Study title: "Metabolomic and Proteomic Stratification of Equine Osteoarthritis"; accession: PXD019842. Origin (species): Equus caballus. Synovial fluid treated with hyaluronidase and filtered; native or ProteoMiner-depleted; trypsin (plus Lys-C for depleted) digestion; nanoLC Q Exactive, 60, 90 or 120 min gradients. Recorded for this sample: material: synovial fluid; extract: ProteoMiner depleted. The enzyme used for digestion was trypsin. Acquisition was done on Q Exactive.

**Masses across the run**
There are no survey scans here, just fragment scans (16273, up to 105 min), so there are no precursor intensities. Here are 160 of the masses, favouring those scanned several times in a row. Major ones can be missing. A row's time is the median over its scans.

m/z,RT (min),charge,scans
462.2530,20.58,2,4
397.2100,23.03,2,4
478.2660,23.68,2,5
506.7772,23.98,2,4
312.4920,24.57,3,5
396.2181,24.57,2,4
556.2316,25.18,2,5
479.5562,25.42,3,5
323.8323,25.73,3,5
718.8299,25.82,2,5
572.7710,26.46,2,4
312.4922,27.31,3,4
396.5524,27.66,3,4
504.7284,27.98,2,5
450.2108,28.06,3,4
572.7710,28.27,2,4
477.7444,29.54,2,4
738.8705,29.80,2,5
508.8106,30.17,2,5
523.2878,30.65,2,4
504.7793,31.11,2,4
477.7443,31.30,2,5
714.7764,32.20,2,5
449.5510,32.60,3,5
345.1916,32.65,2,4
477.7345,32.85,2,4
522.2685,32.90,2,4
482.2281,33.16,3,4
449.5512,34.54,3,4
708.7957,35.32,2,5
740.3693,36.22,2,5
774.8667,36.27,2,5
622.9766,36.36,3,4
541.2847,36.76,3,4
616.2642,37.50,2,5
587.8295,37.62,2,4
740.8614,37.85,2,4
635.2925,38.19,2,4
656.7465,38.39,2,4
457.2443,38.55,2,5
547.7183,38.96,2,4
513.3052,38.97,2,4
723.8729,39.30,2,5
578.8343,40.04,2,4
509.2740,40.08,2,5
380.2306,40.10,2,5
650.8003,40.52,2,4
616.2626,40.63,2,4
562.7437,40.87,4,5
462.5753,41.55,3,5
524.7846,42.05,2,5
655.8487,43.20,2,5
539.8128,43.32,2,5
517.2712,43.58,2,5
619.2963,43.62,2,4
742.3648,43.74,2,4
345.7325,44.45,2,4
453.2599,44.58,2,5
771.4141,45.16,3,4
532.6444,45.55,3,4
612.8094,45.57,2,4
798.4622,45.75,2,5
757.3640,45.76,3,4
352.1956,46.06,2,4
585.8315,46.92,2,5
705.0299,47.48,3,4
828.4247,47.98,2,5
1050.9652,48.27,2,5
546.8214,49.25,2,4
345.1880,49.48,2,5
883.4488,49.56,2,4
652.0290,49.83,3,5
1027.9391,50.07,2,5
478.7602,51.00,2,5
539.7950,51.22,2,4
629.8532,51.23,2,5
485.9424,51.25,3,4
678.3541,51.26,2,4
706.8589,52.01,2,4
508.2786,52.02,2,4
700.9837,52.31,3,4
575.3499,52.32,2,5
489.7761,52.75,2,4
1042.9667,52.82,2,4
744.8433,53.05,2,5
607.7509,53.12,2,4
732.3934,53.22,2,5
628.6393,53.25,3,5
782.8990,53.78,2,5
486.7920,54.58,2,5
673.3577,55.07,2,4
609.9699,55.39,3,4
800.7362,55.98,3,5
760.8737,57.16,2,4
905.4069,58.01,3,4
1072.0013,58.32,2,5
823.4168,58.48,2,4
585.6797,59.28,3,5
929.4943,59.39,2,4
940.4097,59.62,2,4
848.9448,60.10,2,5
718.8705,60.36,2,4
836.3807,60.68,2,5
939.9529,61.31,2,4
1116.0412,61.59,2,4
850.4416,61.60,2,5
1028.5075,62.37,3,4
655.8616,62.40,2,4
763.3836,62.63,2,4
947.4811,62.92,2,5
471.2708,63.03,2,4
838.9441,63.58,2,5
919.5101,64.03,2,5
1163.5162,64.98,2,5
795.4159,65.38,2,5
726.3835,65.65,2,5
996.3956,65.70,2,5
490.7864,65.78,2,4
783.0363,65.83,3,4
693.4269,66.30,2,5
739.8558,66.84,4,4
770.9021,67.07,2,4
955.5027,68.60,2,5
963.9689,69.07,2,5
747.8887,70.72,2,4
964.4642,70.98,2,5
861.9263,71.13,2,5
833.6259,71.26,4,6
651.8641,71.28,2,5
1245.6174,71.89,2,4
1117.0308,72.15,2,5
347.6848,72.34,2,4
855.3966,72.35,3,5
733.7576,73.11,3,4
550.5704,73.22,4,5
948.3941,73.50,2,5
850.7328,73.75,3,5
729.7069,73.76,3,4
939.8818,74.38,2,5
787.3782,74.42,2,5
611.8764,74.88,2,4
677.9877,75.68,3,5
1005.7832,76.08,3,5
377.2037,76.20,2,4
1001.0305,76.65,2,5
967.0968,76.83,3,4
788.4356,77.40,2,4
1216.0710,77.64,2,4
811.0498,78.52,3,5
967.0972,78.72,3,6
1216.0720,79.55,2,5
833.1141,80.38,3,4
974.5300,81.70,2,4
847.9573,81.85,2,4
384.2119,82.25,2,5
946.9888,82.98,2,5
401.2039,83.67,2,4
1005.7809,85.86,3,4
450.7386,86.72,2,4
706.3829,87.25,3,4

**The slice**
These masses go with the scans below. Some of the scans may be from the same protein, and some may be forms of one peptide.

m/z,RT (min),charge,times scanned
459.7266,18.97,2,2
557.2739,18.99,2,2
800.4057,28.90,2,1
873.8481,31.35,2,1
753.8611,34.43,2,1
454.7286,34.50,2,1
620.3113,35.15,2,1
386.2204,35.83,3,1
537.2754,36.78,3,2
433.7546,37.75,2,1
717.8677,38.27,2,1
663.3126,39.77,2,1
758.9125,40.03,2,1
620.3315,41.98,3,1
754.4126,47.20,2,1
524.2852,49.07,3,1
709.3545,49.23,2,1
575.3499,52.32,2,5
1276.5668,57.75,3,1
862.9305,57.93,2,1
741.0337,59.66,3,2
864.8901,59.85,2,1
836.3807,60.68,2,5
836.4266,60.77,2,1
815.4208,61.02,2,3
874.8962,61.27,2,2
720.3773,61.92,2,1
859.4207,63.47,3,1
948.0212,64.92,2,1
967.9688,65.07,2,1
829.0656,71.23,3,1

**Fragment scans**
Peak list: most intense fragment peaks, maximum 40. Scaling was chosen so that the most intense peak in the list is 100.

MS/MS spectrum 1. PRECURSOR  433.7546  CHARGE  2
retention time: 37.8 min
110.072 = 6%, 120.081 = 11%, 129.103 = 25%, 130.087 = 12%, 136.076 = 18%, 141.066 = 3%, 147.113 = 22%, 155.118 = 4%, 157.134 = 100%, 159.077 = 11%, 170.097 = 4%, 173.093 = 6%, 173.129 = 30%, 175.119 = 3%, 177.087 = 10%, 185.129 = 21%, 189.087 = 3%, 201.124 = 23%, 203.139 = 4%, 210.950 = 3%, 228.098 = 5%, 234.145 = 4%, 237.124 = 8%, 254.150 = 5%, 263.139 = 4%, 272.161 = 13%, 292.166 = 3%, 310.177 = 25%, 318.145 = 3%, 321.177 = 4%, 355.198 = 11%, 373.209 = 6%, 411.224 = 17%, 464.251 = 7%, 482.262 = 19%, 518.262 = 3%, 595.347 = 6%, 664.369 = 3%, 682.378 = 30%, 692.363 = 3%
Call: ALSIATYK (confidence 0.99)
Assigned peaks:
129.10	y1-18
130.09	y1-17
136.08	Y immonium
147.11	y1
157.13	a2
173.09	internal AT
173.13	internal LS-28
185.13	b2
201.12	internal LS
254.15	b3-18
272.16	b3
292.17	y2-18
310.18	y2
373.21	internal SIAT
411.22	y3
464.25	y4-18
482.26	y4
595.35	y5
664.37	y6-18
682.38	y6

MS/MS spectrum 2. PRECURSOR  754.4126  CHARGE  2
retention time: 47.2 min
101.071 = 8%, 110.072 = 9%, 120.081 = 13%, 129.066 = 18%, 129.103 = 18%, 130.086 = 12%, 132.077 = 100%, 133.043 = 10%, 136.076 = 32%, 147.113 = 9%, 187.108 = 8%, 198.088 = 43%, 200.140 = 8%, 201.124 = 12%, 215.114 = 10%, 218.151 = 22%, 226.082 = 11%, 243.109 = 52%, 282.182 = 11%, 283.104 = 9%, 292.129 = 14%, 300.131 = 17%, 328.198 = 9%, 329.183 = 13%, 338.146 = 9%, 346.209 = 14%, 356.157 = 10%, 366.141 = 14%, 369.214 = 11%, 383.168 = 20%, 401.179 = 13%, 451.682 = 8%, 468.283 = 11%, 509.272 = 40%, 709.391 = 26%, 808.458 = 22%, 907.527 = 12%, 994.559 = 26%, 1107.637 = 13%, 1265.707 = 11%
Call: (+57.02)-GQGTLSVVTVYQAK (confidence 0.70) or other (confidence 0.30)
Assigned peaks:
101.07	Q immonium
129.10	y1-18
130.09	y1-17
136.08	Y immonium
147.11	y1
187.11	internal SV
200.14	y2-18
201.12	y2-17
215.11	a2
218.15	y2
226.08	b2-17
243.11	b2
283.10	b3-17
292.13	internal YQ
300.13	b3
328.20	y3-18
329.18	y3-17
346.21	y3
383.17	b4-18
401.18	b4
509.27	y4
709.39	y6
808.46	y7
907.53	y8
994.56	y9
1107.64	y10
1265.71	y12

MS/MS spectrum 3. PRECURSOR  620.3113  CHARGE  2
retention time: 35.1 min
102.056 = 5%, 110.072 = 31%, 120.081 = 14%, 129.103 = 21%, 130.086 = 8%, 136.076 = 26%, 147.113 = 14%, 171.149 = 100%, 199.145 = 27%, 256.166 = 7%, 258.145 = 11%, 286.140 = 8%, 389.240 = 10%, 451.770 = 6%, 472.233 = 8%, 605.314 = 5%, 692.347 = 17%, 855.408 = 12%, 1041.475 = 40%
Call: VVGEYSSELEK (confidence 0.99)
Assigned peaks:
102.06	E immonium
129.10	y1-18
130.09	y1-17
136.08	Y immonium
147.11	y1
171.15	a2
199.15	b2
256.17	b3
258.15	y2-18
286.14	internal VGE
389.24	y3
605.31	y5
692.35	y6
855.41	y7
1041.48	y9

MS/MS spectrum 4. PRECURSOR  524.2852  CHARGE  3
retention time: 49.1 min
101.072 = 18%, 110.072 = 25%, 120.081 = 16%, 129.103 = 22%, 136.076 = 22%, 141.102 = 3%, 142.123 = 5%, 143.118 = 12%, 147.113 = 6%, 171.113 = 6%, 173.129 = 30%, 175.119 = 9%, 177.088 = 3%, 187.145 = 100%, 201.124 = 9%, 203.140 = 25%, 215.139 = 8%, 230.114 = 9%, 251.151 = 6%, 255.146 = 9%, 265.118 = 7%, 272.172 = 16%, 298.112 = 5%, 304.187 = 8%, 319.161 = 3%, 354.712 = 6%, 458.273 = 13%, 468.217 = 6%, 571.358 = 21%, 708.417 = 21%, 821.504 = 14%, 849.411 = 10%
Call: TLGGSGNYLHLSVPR (confidence 0.99)
Assigned peaks:
110.07	H immonium
136.08	Y immonium
143.12	internal LG-28
171.11	internal LG
173.13	internal LS-28
175.12	y1
187.15	a2
201.12	internal LS
215.14	b2
251.15	internal LH
255.15	y2-17
272.17	y2
354.71	y6^2
458.27	y4
571.36	y5
708.42	y6
821.50	y7

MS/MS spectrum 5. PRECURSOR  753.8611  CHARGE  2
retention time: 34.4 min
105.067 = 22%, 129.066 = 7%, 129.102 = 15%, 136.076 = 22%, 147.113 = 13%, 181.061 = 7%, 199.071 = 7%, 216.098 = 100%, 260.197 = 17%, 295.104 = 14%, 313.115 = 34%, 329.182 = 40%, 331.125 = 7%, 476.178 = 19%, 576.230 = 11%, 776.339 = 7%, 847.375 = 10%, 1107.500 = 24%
Call: SQLAPYAEDAQE(+57.02)K (confidence 0.30) or SQLAPYAE(+57.02)DAQEK (confidence 0.25) or SQLAPYAED(+57.02)AQEK (confidence 0.15) or other (confidence 0.30)
Assigned peaks, taking the likeliest candidate:
129.10	y1-18
136.08	Y immonium
147.11	y1
199.07	b2-17
216.10	b2
329.18	b3
576.23	internal PYAED
776.34	y6
847.38	y7
1107.50	y9

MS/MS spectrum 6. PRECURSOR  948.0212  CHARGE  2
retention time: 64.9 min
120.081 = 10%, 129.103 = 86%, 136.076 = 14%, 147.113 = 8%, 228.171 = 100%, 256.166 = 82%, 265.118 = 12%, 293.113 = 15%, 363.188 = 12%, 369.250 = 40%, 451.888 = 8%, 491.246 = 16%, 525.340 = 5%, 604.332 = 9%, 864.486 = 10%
Call: (+57.02)-VVLVGAQSGYLFIQTDK (confidence 0.75) or other (confidence 0.25)
Assigned peaks:
120.08	F immonium
129.10	a1
136.08	Y immonium
147.11	y1
228.17	a2
256.17	b2
363.19	y3
369.25	b3
491.25	y4
525.34	b5
604.33	y5
864.49	y7

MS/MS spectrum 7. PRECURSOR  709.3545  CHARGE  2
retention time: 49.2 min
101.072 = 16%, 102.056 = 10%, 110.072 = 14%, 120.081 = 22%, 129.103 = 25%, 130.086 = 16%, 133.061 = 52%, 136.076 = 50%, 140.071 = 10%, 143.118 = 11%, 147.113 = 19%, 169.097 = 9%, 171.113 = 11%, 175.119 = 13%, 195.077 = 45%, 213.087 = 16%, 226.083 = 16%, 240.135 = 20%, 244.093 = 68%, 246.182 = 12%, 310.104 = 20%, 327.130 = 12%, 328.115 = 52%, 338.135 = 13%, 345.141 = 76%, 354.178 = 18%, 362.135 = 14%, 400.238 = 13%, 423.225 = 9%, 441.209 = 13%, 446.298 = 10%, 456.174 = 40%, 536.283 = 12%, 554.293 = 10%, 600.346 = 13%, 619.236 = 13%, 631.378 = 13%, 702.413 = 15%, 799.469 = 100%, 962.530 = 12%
Call: (-17.03)-QTDQYPAANSLVK (confidence 0.99)
Assigned peaks:
101.07	Q immonium
129.10	y1-18
130.09	y1-17
136.08	Y immonium
147.11	y1
169.10	internal PA
195.08	b2-18
213.09	b2
240.14	internal PAA
244.09	internal DQ
246.18	y2
310.10	b3-18
327.13	internal TDQ-18
328.12	b3
345.14	internal TDQ
354.18	internal PAAN
400.24	y8^2
441.21	internal PAANS
446.30	y4
456.17	b4
554.29	internal PAANSL
619.24	b5
631.38	y6
702.41	y7
799.47	y8
962.53	y9

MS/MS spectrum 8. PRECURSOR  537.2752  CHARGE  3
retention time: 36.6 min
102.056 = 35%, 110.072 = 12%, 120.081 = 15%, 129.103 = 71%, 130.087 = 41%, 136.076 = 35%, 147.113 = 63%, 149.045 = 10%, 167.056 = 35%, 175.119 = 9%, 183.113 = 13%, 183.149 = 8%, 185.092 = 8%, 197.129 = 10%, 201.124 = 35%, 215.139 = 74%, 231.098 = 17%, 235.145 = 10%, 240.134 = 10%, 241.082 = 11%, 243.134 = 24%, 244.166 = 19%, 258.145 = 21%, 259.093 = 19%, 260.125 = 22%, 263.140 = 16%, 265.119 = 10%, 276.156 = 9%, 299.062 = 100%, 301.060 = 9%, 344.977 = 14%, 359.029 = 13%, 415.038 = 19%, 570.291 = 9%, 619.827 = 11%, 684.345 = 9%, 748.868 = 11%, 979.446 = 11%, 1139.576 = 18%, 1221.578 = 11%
Call: LEEVNTYRTDLQ(+0.98)K (confidence 0.90) or LEEVN(+0.98)TYRTDLQK (confidence 0.05)
Assigned peaks, taking the likeliest candidate:
102.06	E immonium
129.10	y1-18
130.09	y1-17
136.08	Y immonium
147.11	y1
215.14	a2
243.13	b2
258.15	y2-18
276.16	y2
570.29	y9^2
619.83	y10^2
684.35	y11^2
748.87	y12^2
1139.58	y9
1221.58	b10

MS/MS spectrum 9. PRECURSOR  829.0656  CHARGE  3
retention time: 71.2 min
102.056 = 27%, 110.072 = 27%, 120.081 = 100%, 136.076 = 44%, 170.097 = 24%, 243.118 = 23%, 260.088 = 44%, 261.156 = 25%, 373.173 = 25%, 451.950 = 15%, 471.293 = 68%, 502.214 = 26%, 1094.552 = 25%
Call: (+57.02)-SDIEIENGFISEPDFTYPLNK (confidence 0.35) or other (confidence 0.65)
Assigned peaks:
102.06	E immonium
120.08	F immonium
136.08	Y immonium
260.09	b2
261.16	y2
373.17	b3
471.29	y4
502.21	b4
1094.55	y9

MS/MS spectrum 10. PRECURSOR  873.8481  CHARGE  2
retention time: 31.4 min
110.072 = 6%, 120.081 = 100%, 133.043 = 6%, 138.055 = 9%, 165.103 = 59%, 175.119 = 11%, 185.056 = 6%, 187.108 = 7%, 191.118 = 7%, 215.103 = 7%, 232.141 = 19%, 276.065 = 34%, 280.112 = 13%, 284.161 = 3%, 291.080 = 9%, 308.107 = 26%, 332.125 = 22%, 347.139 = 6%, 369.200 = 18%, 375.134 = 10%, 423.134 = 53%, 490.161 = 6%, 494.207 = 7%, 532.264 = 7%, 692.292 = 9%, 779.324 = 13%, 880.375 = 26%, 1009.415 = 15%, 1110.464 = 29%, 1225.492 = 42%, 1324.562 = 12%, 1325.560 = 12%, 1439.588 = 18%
Call: FC(+57.02)DVDTETSC(+57.02)YHGR (confidence 0.75) or other (confidence 0.25)
Assigned peaks:
110.07	H immonium
120.08	F immonium
133.04	C(cam) immonium
175.12	y1
187.11	internal DV-28
215.10	internal DV
232.14	y2
276.07	internal C(+57.02)D
280.11	a2
308.11	b2
369.20	y3
375.13	internal C(+57.02)DV
423.13	b3
490.16	internal C(+57.02)DVD
532.26	y4
692.29	y5
779.32	y6
880.38	y7
1009.42	y8
1110.46	y9
1225.49	y10
1324.56	y11
1325.56	y11 isotope
1439.59	y12

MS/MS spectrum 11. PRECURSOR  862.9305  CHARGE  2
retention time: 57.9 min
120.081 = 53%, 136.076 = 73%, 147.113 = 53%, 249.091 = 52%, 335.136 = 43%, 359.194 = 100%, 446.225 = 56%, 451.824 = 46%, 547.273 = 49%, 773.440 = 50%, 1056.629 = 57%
Call: M(+15.99)TM(+15.99)DSAGLLLLTSPDK (confidence 0.90)
Assigned peaks:
147.11	y1
249.09	b2
359.19	y3
446.23	y4
547.27	y5
773.44	y7
1056.63	y10

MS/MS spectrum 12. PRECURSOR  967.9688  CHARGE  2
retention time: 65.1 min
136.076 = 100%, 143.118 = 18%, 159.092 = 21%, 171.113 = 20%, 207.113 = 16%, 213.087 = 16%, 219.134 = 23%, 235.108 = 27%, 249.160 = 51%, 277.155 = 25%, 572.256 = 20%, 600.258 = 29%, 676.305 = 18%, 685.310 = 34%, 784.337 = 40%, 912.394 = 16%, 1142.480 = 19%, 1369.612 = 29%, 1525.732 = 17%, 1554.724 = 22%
Call: NWRDPDQTEGLGLAYLS (confidence 0.90)
Assigned peaks:
136.08	Y immonium
143.12	internal GL-28
159.09	W immonium
171.11	internal GL
207.11	internal AY-28
213.09	internal DP
219.13	y2
235.11	internal AY
249.16	internal YL-28
277.16	internal YL
572.26	b4
600.26	b10^2
676.31	b12-18^2
685.31	b12^2
784.34	b6
912.39	b7
1142.48	b9
1369.61	b12

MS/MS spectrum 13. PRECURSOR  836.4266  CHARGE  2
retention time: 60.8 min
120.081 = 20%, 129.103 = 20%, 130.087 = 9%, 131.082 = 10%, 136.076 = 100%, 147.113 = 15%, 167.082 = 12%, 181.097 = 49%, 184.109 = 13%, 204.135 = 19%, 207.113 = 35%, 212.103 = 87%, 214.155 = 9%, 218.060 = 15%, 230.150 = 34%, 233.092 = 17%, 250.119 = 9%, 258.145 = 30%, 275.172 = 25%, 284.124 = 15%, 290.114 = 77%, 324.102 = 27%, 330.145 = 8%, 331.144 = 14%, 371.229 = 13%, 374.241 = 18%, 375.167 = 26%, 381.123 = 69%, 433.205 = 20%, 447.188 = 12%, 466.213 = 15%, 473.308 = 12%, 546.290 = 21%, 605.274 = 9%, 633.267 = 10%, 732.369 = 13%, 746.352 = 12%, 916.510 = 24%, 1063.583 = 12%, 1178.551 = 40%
Call: SFPNYFGGSEIVVAGK (confidence 0.90)
Assigned peaks:
120.08	F immonium
129.10	y1-18
130.09	y1-17
136.08	Y immonium
147.11	y1
204.14	y2
207.11	a2
258.15	y3-17
275.17	y3
374.24	y4
375.17	internal PNY
473.31	y5
916.51	y10
1063.58	y11

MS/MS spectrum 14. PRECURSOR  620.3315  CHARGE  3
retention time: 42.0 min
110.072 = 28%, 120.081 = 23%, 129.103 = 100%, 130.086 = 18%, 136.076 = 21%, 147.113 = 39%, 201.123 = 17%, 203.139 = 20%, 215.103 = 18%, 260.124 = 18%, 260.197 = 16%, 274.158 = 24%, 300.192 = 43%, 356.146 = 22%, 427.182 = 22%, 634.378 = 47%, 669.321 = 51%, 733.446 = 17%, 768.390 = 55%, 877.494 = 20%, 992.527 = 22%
Call: GGKPEEAVVDGSVSSTVLK (confidence 0.90)
Assigned peaks:
129.10	y1-18
130.09	y1-17
147.11	y1
201.12	internal TV
215.10	internal VD
260.20	y2
356.15	internal PEE
427.18	internal PEEA
634.38	y6
669.32	b7
733.45	y7
768.39	b8
877.49	y9
992.53	y10

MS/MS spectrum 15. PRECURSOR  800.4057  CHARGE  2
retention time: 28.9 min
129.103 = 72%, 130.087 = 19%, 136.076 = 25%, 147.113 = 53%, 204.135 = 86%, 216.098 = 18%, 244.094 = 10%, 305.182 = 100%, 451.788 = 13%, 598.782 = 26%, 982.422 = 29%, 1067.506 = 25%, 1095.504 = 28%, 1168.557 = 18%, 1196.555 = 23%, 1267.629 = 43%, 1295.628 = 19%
Call: (+57.02)-GESYRGTSSITVTGK (confidence 0.65) or GE(+57.02)SYRGTSSITVTGK (confidence 0.05) or other (confidence 0.30)
Assigned peaks, taking the likeliest candidate:
129.10	y1-18
130.09	y1-17
136.08	Y immonium
147.11	y1
204.14	y2
216.10	a2
244.09	b2
305.18	y3
598.78	b11^2
982.42	b9
1067.51	a10
1095.50	b10
1168.56	a11
1196.56	b11
1267.63	a12
1295.63	b12

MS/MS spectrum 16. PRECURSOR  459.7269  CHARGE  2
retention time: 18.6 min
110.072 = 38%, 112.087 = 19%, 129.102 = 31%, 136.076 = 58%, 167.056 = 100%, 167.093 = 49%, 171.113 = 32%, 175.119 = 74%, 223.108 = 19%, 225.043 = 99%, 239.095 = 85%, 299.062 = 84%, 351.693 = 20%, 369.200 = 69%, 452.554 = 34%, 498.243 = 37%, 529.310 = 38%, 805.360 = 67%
Call: LGSYEH(+57.02)R (confidence 0.75) or other (confidence 0.25)
Assigned peaks:
110.07	H immonium
112.09	R-17 immonium
136.08	Y immonium
171.11	b2
175.12	y1
369.20	y2
498.24	y3
805.36	y6

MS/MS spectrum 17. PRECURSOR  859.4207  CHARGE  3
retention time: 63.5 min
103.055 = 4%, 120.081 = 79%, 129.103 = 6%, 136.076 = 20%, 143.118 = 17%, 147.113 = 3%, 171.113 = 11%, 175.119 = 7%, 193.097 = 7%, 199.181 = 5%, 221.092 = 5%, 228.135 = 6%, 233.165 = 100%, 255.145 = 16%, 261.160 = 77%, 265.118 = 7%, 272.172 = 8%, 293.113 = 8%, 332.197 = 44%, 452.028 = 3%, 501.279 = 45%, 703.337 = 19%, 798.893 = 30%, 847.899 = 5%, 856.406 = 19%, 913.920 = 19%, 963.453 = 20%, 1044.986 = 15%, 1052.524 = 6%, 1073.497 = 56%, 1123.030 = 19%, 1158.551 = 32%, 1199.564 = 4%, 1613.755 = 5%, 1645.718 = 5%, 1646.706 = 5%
Call: FIAVGYVDDTQFVRFDSDAASPR (confidence 0.99)
Assigned peaks:
120.08	F immonium
136.08	Y immonium
143.12	internal AV-28
171.11	internal AV
175.12	y1
193.10	internal GY-28
221.09	internal GY
228.14	internal AVG
233.17	a2
255.15	y2-17
261.16	b2
272.17	y2
332.20	b3
501.28	y5
703.34	y7
798.89	y14^2
847.90	y15-17^2
856.41	y15^2
913.92	y16^2
963.45	y17^2
1044.99	y18^2
1073.50	y19^2
1123.03	y20^2
1158.55	y21^2

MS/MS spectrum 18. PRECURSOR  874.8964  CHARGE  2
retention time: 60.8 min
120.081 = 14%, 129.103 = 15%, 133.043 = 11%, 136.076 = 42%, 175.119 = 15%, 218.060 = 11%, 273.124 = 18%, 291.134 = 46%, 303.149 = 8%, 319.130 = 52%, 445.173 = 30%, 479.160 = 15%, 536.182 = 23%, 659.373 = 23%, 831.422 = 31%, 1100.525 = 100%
Call: (+26.02)-EYC(+57.02)GIPGDGDEELLR (confidence 0.90)
Assigned peaks:
133.04	C(cam) immonium
136.08	Y immonium
175.12	y1
218.06	internal C(+57.02)G
291.13	a2
319.13	b2
479.16	b3
536.18	b4
659.37	y5
831.42	y7
1100.53	y10

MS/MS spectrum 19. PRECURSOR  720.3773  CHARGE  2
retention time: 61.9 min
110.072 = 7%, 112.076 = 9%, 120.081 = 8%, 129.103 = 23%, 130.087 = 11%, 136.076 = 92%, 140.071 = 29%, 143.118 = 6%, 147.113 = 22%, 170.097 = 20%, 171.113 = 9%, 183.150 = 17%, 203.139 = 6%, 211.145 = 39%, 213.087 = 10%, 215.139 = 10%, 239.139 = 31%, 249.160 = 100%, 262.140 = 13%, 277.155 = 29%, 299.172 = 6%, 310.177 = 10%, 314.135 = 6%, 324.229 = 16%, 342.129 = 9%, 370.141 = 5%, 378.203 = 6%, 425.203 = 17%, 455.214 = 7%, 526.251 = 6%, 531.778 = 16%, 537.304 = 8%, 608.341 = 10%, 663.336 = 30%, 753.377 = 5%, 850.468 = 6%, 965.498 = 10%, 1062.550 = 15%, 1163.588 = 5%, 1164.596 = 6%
Call: YITPDELANLYK (confidence 0.99)
Assigned peaks:
129.10	y1-18
130.09	y1-17
136.08	Y immonium
147.11	y1
213.09	internal PD
215.14	internal IT
249.16	a2
277.16	b2
299.17	internal LAN
310.18	y2
314.14	internal TPD
342.13	internal PDE
378.20	b3
455.21	internal PDEL
526.25	internal PDELA
531.78	y9^2
537.30	y4
608.34	y5
850.47	y7
965.50	y8
1062.55	y9
1163.59	y10
1164.60	y10 isotope

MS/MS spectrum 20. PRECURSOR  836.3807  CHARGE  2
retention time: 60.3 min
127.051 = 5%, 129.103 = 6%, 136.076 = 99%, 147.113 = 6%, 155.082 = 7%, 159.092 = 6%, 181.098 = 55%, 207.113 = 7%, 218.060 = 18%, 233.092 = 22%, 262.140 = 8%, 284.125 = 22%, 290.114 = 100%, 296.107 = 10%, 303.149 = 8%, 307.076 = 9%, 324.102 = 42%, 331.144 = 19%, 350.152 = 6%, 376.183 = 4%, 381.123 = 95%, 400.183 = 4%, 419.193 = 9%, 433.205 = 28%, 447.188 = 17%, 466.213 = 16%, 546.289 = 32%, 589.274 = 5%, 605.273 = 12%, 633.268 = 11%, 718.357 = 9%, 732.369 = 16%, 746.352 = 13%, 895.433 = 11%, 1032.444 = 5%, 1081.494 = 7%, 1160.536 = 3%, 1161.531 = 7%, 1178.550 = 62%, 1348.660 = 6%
Call: YC(+57.02)GLPGEYWLGNDK (confidence 0.99)
Assigned peaks:
129.10	y1-18
136.08	Y immonium
147.11	y1
155.08	internal PG
159.09	W immonium
218.06	internal C(+57.02)G
262.14	y2
284.13	internal PGE
296.11	a2
324.10	b2
331.14	internal C(+57.02)GL
350.15	internal YW
376.18	y3
381.12	b3
400.18	internal LGND
433.21	y4
447.19	internal PGEY
546.29	y5
633.27	internal PGEYW
732.37	y6
746.35	internal PGEYWL
895.43	y7
1081.49	y9
1160.54	y10-18
1161.53	y10-17
1178.55	y10
1348.66	y12

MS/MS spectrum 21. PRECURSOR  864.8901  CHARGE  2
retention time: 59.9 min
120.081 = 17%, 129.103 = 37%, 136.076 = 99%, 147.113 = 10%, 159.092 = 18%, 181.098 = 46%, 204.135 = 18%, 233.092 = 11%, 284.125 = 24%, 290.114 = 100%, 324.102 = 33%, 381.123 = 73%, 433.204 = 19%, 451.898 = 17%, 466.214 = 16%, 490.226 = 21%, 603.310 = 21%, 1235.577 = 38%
Relative to scan 20, the neutral mass is about 57.02 Da heavier. Recurring here: that scan's b2, b3 and y1. Moved by the same mass: that scan's y3 to 433.20, y4 to 490.23, y5 to 603.31, y10 to 1235.58.
Call: YC(+57.02)GLPGEYWLGND(+57.02)K (confidence 0.70) or other (confidence 0.30)
Assigned peaks:
129.10	y1-18
136.08	Y immonium
147.11	y1
159.09	W immonium
284.13	internal PGE
324.10	b2
381.12	b3
433.20	y3
490.23	y4
603.31	y5
1235.58	y10

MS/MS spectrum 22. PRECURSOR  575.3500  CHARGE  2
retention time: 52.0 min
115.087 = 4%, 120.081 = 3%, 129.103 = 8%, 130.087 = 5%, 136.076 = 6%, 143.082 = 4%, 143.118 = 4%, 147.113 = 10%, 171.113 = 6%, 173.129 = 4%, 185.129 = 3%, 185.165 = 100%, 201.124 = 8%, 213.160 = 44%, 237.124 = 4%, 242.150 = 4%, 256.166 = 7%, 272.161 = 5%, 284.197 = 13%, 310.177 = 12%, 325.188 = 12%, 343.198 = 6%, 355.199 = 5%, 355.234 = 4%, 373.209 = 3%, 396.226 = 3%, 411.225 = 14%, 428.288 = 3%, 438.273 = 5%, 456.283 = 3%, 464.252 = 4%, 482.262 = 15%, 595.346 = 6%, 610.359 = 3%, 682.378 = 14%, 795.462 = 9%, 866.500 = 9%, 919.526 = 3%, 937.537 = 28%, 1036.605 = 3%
Against scan 1, this peptide measures about 283.19 Da heavier. Shared peaks include scan 1's y1, y2, y3, y4, y5 and y6.
Call: IVAALSIATYK (confidence 0.99)
Assigned peaks:
115.09	internal AA-28
129.10	y1-18
130.09	y1-17
136.08	Y immonium
143.08	internal AA
143.12	internal VA-28
147.11	y1
171.11	internal VA
173.13	internal LS-28
185.13	internal AL
185.17	a2
201.12	internal LS
213.16	b2
242.15	internal VAA
256.17	internal AAL
272.16	internal ALS
284.20	b3
310.18	y2
343.20	internal AALS
355.23	b4
373.21	internal SIAT
411.23	y3
464.25	y4-18
482.26	y4
595.35	y5
682.38	y6
795.46	y7
866.50	y8
919.53	y9-18
937.54	y9
1036.61	y10

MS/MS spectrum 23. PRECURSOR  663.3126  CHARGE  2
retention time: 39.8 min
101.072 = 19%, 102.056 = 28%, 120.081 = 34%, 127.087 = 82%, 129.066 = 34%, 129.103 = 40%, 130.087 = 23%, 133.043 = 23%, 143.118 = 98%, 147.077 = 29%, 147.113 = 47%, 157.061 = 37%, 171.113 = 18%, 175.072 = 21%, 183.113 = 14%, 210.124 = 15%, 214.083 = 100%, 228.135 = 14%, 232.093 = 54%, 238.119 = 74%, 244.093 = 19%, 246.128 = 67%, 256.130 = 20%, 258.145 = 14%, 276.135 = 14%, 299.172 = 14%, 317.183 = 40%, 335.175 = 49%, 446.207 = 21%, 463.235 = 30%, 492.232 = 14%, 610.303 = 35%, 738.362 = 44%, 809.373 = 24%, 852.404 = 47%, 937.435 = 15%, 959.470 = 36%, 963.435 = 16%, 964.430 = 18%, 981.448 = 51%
Call: SSGIENGAFQGMK (confidence 0.99)
Assigned peaks:
101.07	Q immonium
102.06	E immonium
120.08	F immonium
129.07	internal GA
129.10	y1-18
130.09	y1-17
143.12	internal GI-28
147.08	a2
147.11	y1
157.06	b2-18
171.11	internal GI
175.07	b2
214.08	b3-18
232.09	b3
244.09	internal EN
258.15	internal SGI
276.14	internal FQ
335.18	y3
446.21	y4-17
463.24	y4
610.30	y5
738.36	y7
852.40	y8
963.44	y9-18
964.43	y9-17
981.45	y9

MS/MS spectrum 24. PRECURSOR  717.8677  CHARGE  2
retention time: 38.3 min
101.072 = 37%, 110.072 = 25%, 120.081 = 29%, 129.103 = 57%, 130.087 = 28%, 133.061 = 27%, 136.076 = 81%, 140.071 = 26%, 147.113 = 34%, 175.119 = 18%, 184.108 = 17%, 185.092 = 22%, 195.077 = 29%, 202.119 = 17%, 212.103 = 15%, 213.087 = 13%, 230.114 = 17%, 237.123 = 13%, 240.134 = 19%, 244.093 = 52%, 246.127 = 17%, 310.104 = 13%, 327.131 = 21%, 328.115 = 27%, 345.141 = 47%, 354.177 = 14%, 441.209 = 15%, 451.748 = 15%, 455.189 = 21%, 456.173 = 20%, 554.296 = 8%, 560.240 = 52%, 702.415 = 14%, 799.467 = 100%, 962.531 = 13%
Relative to scan 7, the neutral mass is about 17.03 Da heavier. Shared peaks include that scan's y1, y7, y8 and y9. Shifted by that mass: scan 7's b2 to 230.11, b3 to 345.14.
Call: QTDQYPAANSLVK (confidence 0.99)
Assigned peaks:
101.07	a1
129.10	y1-18
130.09	y1-17
136.08	Y immonium
147.11	y1
202.12	a2
212.10	b2-18
213.09	b2-17
230.11	b2
240.13	internal PAA
244.09	internal DQ
327.13	b3-18
328.12	b3-17
345.14	b3
354.18	internal PAAN
441.21	internal PAANS
455.19	b4-18
456.17	b4-17
554.30	internal PAANSL
702.42	y7
799.47	y8
962.53	y9

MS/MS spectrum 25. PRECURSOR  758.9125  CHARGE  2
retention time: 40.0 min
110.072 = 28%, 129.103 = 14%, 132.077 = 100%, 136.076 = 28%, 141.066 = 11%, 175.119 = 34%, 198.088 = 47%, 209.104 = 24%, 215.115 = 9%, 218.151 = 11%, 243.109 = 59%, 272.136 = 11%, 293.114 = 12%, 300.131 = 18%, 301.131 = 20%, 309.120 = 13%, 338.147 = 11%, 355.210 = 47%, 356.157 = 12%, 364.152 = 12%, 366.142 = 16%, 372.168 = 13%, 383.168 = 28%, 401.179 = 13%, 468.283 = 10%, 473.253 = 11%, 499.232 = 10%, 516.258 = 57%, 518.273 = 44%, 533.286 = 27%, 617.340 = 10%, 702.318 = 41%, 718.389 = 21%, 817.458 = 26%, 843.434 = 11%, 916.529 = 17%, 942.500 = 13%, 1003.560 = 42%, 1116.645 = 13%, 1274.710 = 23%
Call: (+57.02)-GQGTLSVVTVYHAK (confidence 0.60) or other (confidence 0.40)
Assigned peaks:
110.07	H immonium
129.10	y1-18
136.08	Y immonium
209.10	internal HA
215.12	a2
218.15	y2
243.11	b2
272.14	a3
300.13	b3
301.13	internal YH
355.21	y3
372.17	internal YHA
383.17	b4-18
401.18	b4
518.27	y4
617.34	y5
718.39	y6
817.46	y7
916.53	y8
1003.56	y9
1116.65	y10
1274.71	y12

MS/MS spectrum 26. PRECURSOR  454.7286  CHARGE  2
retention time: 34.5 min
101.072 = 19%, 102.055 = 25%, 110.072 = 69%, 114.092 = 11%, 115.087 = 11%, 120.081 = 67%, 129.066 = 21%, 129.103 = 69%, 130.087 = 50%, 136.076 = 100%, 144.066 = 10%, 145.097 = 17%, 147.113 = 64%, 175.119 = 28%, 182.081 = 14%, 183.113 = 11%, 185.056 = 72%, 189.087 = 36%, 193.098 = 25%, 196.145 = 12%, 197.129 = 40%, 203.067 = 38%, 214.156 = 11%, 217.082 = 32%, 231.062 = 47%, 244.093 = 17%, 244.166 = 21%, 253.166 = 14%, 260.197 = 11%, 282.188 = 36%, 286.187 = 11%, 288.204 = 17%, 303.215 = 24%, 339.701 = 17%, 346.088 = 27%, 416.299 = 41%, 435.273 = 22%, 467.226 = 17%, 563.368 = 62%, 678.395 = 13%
Call: DDDFLKR (confidence 0.99)
Assigned peaks:
120.08	F immonium
175.12	y1
203.07	a2
231.06	b2
282.19	y4^2
286.19	y2-17
303.22	y2
339.70	y5^2
346.09	b3
416.30	y3
563.37	y4
678.40	y5

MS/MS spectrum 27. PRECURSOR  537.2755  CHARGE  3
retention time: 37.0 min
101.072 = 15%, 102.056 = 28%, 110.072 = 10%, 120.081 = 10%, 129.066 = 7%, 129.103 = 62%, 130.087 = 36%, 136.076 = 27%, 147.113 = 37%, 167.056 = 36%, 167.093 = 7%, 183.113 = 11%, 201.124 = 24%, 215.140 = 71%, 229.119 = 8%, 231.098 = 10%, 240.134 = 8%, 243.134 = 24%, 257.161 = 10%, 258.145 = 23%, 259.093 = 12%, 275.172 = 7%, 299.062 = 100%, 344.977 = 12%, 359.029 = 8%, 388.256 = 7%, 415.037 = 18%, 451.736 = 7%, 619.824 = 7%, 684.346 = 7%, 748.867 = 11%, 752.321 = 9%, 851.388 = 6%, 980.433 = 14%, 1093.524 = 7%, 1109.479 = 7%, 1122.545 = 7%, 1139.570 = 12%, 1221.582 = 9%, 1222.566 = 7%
The same precursor as scan 8 and at about the same time. A modification may sit on another residue here, which would move the fragments between the two sites. Recurring here: that scan's b2, y1, y9, y10^2, y11^2 and y12^2.
Call: LEEVN(+0.98)TYRTDLQK (confidence 0.85) or other (confidence 0.15)
Assigned peaks:
101.07	Q immonium
102.06	E immonium
129.10	y1-18
130.09	y1-17
136.08	Y immonium
147.11	y1
215.14	a2
243.13	b2
257.16	y2-18
258.15	y2-17
275.17	y2
388.26	y3
619.82	y10^2
684.35	y11^2
748.87	y12^2
1122.55	y9-17
1139.57	y9
1222.57	b10

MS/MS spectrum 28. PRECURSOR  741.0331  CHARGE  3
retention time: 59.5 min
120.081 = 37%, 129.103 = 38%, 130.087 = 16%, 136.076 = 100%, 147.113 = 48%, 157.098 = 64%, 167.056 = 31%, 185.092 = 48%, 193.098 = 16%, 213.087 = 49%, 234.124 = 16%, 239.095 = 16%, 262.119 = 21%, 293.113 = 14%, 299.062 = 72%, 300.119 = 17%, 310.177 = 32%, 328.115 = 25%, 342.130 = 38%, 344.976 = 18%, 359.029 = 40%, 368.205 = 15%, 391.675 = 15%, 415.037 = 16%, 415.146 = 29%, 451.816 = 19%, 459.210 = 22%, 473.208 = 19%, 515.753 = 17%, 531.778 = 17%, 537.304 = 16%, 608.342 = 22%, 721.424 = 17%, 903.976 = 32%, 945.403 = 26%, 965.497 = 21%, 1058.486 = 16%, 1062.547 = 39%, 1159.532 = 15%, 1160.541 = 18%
Compared with scan 19, this peptide measures about 781.34 Da heavier. The peaks in common include that scan's y1, y2, y4, y5, y8, y9 and y9^2. Shifted by that mass: that scan's b2 to 1058.49 (b9 here), b3 to 1159.53 (b10 here).
Call: SPDDPNRYITPDELANLYK (confidence 0.99)
Assigned peaks:
129.10	y1-18
130.09	y1-17
136.08	Y immonium
147.11	y1
157.10	a2
185.09	b2
213.09	internal PD
300.12	b3
310.18	y2
328.12	internal PDD
342.13	internal PDE
368.21	internal PNR
391.68	b7^2
415.15	b4
473.21	b8^2
531.78	y9^2
537.30	y4
608.34	y5
721.42	y6
903.98	y15^2
945.40	b8
965.50	y8
1058.49	b9
1062.55	y9
1159.53	b10
1160.54	b10 isotope

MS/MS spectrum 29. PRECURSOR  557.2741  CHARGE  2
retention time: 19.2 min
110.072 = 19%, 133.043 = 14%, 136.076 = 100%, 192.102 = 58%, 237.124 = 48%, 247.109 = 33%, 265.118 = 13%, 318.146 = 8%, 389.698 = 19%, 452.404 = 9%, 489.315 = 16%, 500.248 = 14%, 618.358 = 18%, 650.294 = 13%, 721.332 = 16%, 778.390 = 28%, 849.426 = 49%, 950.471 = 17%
Call: YTAC(+57.02)ESVRK (confidence 0.99)
Assigned peaks:
133.04	C(cam) immonium
136.08	Y immonium
237.12	a2
247.11	b2-18
265.12	b2
318.15	b3-18
389.70	y6^2
489.32	y4
618.36	y5
778.39	y6
849.43	y7
950.47	y8

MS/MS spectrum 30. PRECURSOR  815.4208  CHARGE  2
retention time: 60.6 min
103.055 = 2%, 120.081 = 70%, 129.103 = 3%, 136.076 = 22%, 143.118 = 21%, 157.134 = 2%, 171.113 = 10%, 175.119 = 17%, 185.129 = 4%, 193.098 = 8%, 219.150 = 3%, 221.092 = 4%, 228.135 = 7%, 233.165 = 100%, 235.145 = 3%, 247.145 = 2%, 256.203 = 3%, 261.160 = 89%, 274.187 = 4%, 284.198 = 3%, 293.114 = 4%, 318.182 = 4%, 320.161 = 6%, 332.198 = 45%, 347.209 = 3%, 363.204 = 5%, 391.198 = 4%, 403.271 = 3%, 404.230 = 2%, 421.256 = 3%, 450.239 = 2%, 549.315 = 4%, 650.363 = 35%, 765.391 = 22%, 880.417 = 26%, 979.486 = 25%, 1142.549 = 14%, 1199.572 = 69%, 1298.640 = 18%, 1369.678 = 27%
Relative to scan 17, the neutral mass is about 946.41 Da lighter. Shared peaks include that scan's b2, b3 and y1.
Call: FIAVGYVDDTQFVR (confidence 0.99)
Assigned peaks:
120.08	F immonium
136.08	Y immonium
143.12	internal AV-28
157.13	internal IA-28
171.11	internal AV
175.12	y1
185.13	internal IA
193.10	internal GY-28
219.15	internal FV-28
221.09	internal GY
228.14	internal AVG
233.17	a2
247.15	internal FV
261.16	b2
274.19	y2
284.20	internal IAV
320.16	internal VGY
332.20	b3
391.20	internal AVGY
404.23	y3-17
421.26	y3
549.32	y4
650.36	y5
765.39	y6
880.42	y7
979.49	y8
1142.55	y9
1199.57	y10
1298.64	y11
1369.68	y12

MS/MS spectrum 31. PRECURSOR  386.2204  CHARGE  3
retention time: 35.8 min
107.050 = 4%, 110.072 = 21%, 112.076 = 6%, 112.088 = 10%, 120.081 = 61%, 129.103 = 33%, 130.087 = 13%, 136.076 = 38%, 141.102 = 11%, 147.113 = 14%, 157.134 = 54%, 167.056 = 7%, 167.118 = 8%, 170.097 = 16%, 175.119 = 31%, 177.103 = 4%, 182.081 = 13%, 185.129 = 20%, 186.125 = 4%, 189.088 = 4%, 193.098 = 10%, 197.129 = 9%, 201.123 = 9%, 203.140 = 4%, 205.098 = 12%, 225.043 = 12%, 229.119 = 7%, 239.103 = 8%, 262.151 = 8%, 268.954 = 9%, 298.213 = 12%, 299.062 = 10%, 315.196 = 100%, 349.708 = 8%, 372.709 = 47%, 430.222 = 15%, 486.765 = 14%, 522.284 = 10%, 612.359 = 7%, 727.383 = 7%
Call: LALDN(+0.98)GGLARR (confidence 0.99)
Assigned peaks:
112.09	R-17 immonium
157.13	a2
167.12	b2-18
175.12	y1
185.13	b2
201.12	internal LD-28
229.12	internal LD
298.21	b3
315.20	y6^2
372.71	y7^2
430.22	y8^2
486.77	y9^2
522.28	y10^2
612.36	y6-17
727.38	y7-17

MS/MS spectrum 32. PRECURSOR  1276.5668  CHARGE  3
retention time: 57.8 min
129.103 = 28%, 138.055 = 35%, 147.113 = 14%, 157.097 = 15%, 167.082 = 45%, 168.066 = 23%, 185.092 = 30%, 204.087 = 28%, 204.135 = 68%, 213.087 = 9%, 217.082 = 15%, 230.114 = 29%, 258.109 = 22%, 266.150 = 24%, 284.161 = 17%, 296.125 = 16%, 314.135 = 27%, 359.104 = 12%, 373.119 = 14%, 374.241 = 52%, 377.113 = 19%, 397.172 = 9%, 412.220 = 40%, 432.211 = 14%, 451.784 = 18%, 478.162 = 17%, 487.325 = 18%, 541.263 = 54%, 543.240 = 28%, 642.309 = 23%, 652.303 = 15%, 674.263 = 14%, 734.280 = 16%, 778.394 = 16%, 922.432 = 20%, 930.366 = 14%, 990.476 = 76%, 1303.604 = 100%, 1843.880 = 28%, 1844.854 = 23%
Call: C(+57.02)SETQQSFSNSSPTDTQVPSVQEPSEPDC(+57.02)MLGIGK (confidence 0.90)
Assigned peaks:
129.10	y1-18
147.11	y1
157.10	internal SP-28
167.08	internal SP-18
185.09	internal SP
204.14	y2
213.09	internal PD
217.08	internal SE
230.11	internal TQ
258.11	internal QE
266.15	internal VPS-18
284.16	internal VPS
296.13	internal PTD-18
314.14	internal PTD
359.10	b3-18
373.12	internal PDC(+57.02)
374.24	y4
377.11	b3
412.22	internal QVPS
478.16	b4
487.33	y5
541.26	internal PSVQE
543.24	internal PTDTQ
642.31	internal PTDTQV
652.30	y12^2
674.26	internal PDC(+57.02)MLG
734.28	b6
778.39	y7
922.43	y17^2
990.48	y9
1303.60	y12

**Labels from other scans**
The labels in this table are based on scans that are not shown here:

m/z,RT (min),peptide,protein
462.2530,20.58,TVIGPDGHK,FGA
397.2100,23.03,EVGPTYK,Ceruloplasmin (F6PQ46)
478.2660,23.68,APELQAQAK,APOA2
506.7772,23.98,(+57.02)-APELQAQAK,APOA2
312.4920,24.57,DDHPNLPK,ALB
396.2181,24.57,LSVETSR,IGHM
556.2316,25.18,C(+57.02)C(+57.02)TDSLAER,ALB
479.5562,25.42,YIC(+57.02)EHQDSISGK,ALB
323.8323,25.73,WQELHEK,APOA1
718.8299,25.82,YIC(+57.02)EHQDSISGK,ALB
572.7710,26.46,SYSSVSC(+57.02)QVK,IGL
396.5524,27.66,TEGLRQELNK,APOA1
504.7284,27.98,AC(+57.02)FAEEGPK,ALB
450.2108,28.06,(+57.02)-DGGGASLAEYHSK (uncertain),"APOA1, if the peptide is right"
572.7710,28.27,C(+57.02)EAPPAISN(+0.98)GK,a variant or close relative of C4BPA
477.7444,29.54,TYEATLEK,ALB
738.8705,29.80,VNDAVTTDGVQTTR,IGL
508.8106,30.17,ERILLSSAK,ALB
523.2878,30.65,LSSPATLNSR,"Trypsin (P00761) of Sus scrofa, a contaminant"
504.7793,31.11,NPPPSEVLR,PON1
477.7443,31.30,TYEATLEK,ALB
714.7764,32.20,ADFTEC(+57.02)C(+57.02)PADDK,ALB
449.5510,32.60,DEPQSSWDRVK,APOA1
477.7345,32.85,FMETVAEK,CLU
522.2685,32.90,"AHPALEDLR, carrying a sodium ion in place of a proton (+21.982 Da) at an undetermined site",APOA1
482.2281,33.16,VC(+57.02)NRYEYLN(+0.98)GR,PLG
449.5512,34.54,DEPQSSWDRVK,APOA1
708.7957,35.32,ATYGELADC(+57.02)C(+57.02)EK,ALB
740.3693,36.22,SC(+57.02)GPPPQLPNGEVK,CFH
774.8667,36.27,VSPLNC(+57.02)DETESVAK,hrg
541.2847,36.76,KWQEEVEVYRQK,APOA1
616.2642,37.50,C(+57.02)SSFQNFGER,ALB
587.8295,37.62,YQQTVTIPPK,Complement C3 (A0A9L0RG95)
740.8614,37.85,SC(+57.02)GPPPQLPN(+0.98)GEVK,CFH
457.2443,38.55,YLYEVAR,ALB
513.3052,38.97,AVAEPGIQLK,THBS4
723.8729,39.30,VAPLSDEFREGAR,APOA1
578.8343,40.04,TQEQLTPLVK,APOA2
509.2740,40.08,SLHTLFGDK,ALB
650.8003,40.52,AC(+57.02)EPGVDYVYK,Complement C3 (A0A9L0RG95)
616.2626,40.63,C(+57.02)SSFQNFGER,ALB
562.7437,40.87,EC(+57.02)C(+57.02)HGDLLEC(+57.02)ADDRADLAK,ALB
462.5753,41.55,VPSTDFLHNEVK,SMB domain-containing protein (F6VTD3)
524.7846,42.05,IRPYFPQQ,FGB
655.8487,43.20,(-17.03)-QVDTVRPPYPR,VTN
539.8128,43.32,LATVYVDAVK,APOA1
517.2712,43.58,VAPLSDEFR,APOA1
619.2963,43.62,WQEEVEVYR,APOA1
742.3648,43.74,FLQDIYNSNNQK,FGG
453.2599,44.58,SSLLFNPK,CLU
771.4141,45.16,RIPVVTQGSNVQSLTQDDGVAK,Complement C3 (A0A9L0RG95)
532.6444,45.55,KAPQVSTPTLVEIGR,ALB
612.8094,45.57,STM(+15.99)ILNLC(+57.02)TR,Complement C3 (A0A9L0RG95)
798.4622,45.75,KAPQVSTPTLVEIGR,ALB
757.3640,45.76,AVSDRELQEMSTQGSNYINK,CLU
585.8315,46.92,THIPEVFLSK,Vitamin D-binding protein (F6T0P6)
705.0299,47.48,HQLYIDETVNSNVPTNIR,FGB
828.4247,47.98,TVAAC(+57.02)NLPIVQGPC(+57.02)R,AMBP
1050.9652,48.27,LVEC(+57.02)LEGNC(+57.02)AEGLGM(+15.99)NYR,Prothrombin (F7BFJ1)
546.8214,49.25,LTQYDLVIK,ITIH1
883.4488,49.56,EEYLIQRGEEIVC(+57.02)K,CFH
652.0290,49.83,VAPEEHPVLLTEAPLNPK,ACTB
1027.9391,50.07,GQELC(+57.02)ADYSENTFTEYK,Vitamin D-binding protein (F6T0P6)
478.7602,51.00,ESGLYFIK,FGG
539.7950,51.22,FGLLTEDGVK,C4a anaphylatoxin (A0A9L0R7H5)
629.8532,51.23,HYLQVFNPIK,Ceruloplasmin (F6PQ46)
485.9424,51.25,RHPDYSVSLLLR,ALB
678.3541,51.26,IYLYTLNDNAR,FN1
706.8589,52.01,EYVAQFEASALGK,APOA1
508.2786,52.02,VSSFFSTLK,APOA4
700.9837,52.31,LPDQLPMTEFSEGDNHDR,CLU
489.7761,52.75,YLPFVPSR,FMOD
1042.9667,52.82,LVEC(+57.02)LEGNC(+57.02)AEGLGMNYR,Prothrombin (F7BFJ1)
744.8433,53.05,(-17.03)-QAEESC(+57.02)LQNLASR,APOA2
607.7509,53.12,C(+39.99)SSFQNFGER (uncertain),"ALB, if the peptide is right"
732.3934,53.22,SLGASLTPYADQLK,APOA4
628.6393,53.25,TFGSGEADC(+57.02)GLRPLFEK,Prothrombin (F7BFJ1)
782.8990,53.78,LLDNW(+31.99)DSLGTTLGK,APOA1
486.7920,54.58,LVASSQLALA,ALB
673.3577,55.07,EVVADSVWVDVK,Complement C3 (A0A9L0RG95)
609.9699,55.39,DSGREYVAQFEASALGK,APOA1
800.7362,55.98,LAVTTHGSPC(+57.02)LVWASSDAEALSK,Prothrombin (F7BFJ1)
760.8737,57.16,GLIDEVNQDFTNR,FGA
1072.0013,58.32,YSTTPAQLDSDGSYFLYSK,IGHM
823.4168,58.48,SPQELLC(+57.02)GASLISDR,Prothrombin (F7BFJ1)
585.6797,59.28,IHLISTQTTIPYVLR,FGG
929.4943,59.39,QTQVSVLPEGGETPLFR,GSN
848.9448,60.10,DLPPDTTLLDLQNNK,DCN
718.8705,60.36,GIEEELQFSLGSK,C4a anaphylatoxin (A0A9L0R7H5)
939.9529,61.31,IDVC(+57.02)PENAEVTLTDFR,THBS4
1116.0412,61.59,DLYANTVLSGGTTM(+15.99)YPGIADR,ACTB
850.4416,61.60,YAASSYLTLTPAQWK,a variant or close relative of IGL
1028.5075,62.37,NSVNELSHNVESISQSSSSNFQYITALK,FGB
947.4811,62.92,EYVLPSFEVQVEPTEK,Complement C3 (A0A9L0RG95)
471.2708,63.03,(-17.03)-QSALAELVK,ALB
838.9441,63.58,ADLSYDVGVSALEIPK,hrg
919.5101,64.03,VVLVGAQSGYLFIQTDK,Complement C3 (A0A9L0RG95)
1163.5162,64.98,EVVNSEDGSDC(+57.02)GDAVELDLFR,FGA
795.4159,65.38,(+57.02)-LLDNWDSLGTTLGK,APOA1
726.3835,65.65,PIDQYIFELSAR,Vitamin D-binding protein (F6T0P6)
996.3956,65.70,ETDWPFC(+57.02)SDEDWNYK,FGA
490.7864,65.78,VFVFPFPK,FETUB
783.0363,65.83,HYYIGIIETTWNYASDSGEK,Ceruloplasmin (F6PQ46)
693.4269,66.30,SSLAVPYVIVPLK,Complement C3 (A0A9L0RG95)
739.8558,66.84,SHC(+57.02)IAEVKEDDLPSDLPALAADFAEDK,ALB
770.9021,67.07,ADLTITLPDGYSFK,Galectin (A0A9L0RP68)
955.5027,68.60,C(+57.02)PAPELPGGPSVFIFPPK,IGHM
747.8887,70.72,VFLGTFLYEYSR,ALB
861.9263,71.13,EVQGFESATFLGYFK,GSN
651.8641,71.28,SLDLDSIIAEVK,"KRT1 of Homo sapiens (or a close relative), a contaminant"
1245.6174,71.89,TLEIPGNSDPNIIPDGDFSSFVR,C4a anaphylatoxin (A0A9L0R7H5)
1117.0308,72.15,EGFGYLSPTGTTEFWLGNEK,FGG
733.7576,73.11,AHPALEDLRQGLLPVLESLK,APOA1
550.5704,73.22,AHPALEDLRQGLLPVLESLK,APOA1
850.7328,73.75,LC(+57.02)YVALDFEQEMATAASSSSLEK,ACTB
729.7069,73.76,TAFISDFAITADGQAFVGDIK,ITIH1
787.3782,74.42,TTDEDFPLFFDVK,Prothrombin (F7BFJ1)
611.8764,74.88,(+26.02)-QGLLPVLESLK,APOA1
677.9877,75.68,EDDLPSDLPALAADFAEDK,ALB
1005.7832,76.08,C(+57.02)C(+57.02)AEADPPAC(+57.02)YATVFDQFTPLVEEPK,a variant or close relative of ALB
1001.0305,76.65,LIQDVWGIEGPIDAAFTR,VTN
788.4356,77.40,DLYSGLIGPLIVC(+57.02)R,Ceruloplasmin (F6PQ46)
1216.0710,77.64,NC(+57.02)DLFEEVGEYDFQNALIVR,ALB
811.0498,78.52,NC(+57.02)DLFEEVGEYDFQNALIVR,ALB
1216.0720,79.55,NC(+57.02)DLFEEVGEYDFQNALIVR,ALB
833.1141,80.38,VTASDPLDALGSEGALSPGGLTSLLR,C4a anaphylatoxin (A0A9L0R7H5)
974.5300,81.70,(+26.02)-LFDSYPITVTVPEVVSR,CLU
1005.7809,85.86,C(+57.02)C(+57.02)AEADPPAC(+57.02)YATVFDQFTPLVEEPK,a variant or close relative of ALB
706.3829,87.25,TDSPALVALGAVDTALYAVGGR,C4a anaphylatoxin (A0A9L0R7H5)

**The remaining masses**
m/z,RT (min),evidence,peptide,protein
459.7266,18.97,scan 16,LGSYEH(+57.02)R (uncertain),"ITIH2, if the peptide is right"
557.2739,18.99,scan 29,YTAC(+57.02)ESVRK,Prothrombin (F7BFJ1)
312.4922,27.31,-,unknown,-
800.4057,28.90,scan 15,(+57.02)-GESYRGTSSITVTGK (uncertain),"PLG, if the peptide is right"
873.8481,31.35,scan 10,FC(+57.02)DVDTETSC(+57.02)YHGR (uncertain),-
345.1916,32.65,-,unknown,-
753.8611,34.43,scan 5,SQLAPYAEDAQE(+57.02)K (only a guess),"APOA4, if the peptide is right"
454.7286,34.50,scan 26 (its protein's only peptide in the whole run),DDDFLKR,CCDC93 (rests on one peptide)
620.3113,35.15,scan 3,VVGEYSSELEK,FGB
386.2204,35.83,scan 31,LALDN(+0.98)GGLARR,ITIH4
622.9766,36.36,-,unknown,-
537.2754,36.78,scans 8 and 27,LEEVNTYRTDLQ(+0.98)K (site uncertain),APOA4
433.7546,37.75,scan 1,ALSIATYK,SMB domain-containing protein (F6VTD3)
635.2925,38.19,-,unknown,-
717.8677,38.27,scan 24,QTDQYPAANSLVK,ADIB
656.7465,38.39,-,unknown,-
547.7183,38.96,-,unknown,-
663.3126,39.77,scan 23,SSGIENGAFQGMK,DCN
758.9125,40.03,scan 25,(+57.02)-GQGTLSVVTVYHAK (uncertain),"Complement C3 (A0A9L0RG95), if the peptide is right"
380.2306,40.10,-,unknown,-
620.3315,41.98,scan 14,GGKPEEAVVDGSVSSTVLK,COL14A1
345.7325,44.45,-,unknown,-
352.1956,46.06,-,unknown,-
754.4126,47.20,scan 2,(+57.02)-GQGTLSVVTVYQAK (uncertain),"a variant or close relative of Complement C3 (A0A9L0RG95), if the peptide is right"
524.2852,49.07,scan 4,TLGGSGNYLHLSVPR,Complement C3 (A0A9L0RG95)
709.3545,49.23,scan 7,(-17.03)-QTDQYPAANSLVK,ADIB
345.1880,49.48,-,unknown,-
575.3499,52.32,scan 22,IVAALSIATYK,SMB domain-containing protein (F6VTD3)
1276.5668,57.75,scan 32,C(+57.02)SETQQSFSNSSPTDTQVPSVQEPSEPDC(+57.02)MLGIGK,PLG
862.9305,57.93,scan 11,M(+15.99)TM(+15.99)DSAGLLLLTSPDK,ITIH4
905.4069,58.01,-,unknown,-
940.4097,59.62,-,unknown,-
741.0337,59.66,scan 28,SPDDPNRYITPDELANLYK,ENO1
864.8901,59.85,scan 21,YC(+57.02)GLPGEYWLGND(+57.02)K (uncertain),"FGB, if the peptide is right"
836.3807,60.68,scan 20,YC(+57.02)GLPGEYWLGNDK,FGB
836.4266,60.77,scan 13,SFPNYFGGSEIVVAGK,ITIH2
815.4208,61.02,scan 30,FIAVGYVDDTQFVR,Ig-like domain-containing protein (A0A3Q2HJE2)
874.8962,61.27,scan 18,(+26.02)-EYC(+57.02)GIPGDGDEELLR,AMBP
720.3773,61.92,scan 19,YITPDELANLYK,ENO1
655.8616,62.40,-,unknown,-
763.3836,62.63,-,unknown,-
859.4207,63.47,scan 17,FIAVGYVDDTQFVRFDSDAASPR,Ig-like domain-containing protein (A0A3Q2HJE2)
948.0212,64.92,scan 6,(+57.02)-VVLVGAQSGYLFIQTDK (uncertain),"Complement C3 (A0A9L0RG95), if the peptide is right"
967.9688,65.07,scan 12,NWRDPDQTEGLGLAYLS,GSN
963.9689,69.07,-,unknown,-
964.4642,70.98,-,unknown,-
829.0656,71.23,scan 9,(+57.02)-SDIEIENGFISEPDFTYPLNK (only a guess),"CFH, if the peptide is right"
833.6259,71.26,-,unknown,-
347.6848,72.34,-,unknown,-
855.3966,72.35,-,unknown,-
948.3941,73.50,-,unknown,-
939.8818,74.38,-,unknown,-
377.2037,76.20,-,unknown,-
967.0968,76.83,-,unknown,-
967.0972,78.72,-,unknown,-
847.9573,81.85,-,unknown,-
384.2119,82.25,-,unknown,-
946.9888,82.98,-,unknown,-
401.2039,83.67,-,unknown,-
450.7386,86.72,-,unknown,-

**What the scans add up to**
- Scans 1 and 22: 2 peptides of SMB domain-containing protein (F6VTD3). These scans cover residues 209-219 of its 374 residues.
- Scans 3 and 20: 2 peptides of Fibrinogen beta chain (FGB, F6PH38). These scans cover residues 172-182 and 319-332 of its 495 residues. Scan 21 may belong here too.
- Scans 11 and 31: 2 peptides of Inter-alpha-trypsin inhibitor heavy chain 4 (ITIH4, A0A3Q2H3F6). These scans cover residues 505-515 and 881-896 of its 984 residues.
- Scans 17 and 30: 2 peptides of Ig-like domain-containing protein (A0A3Q2HJE2). These scans cover residues 46-68 of its 354 residues.
- Scans 19 and 28: 2 peptides of phosphopyruvate hydratase (ENO1, A0A3Q2IEM4). These scans cover residues 386-404 of its 557 residues.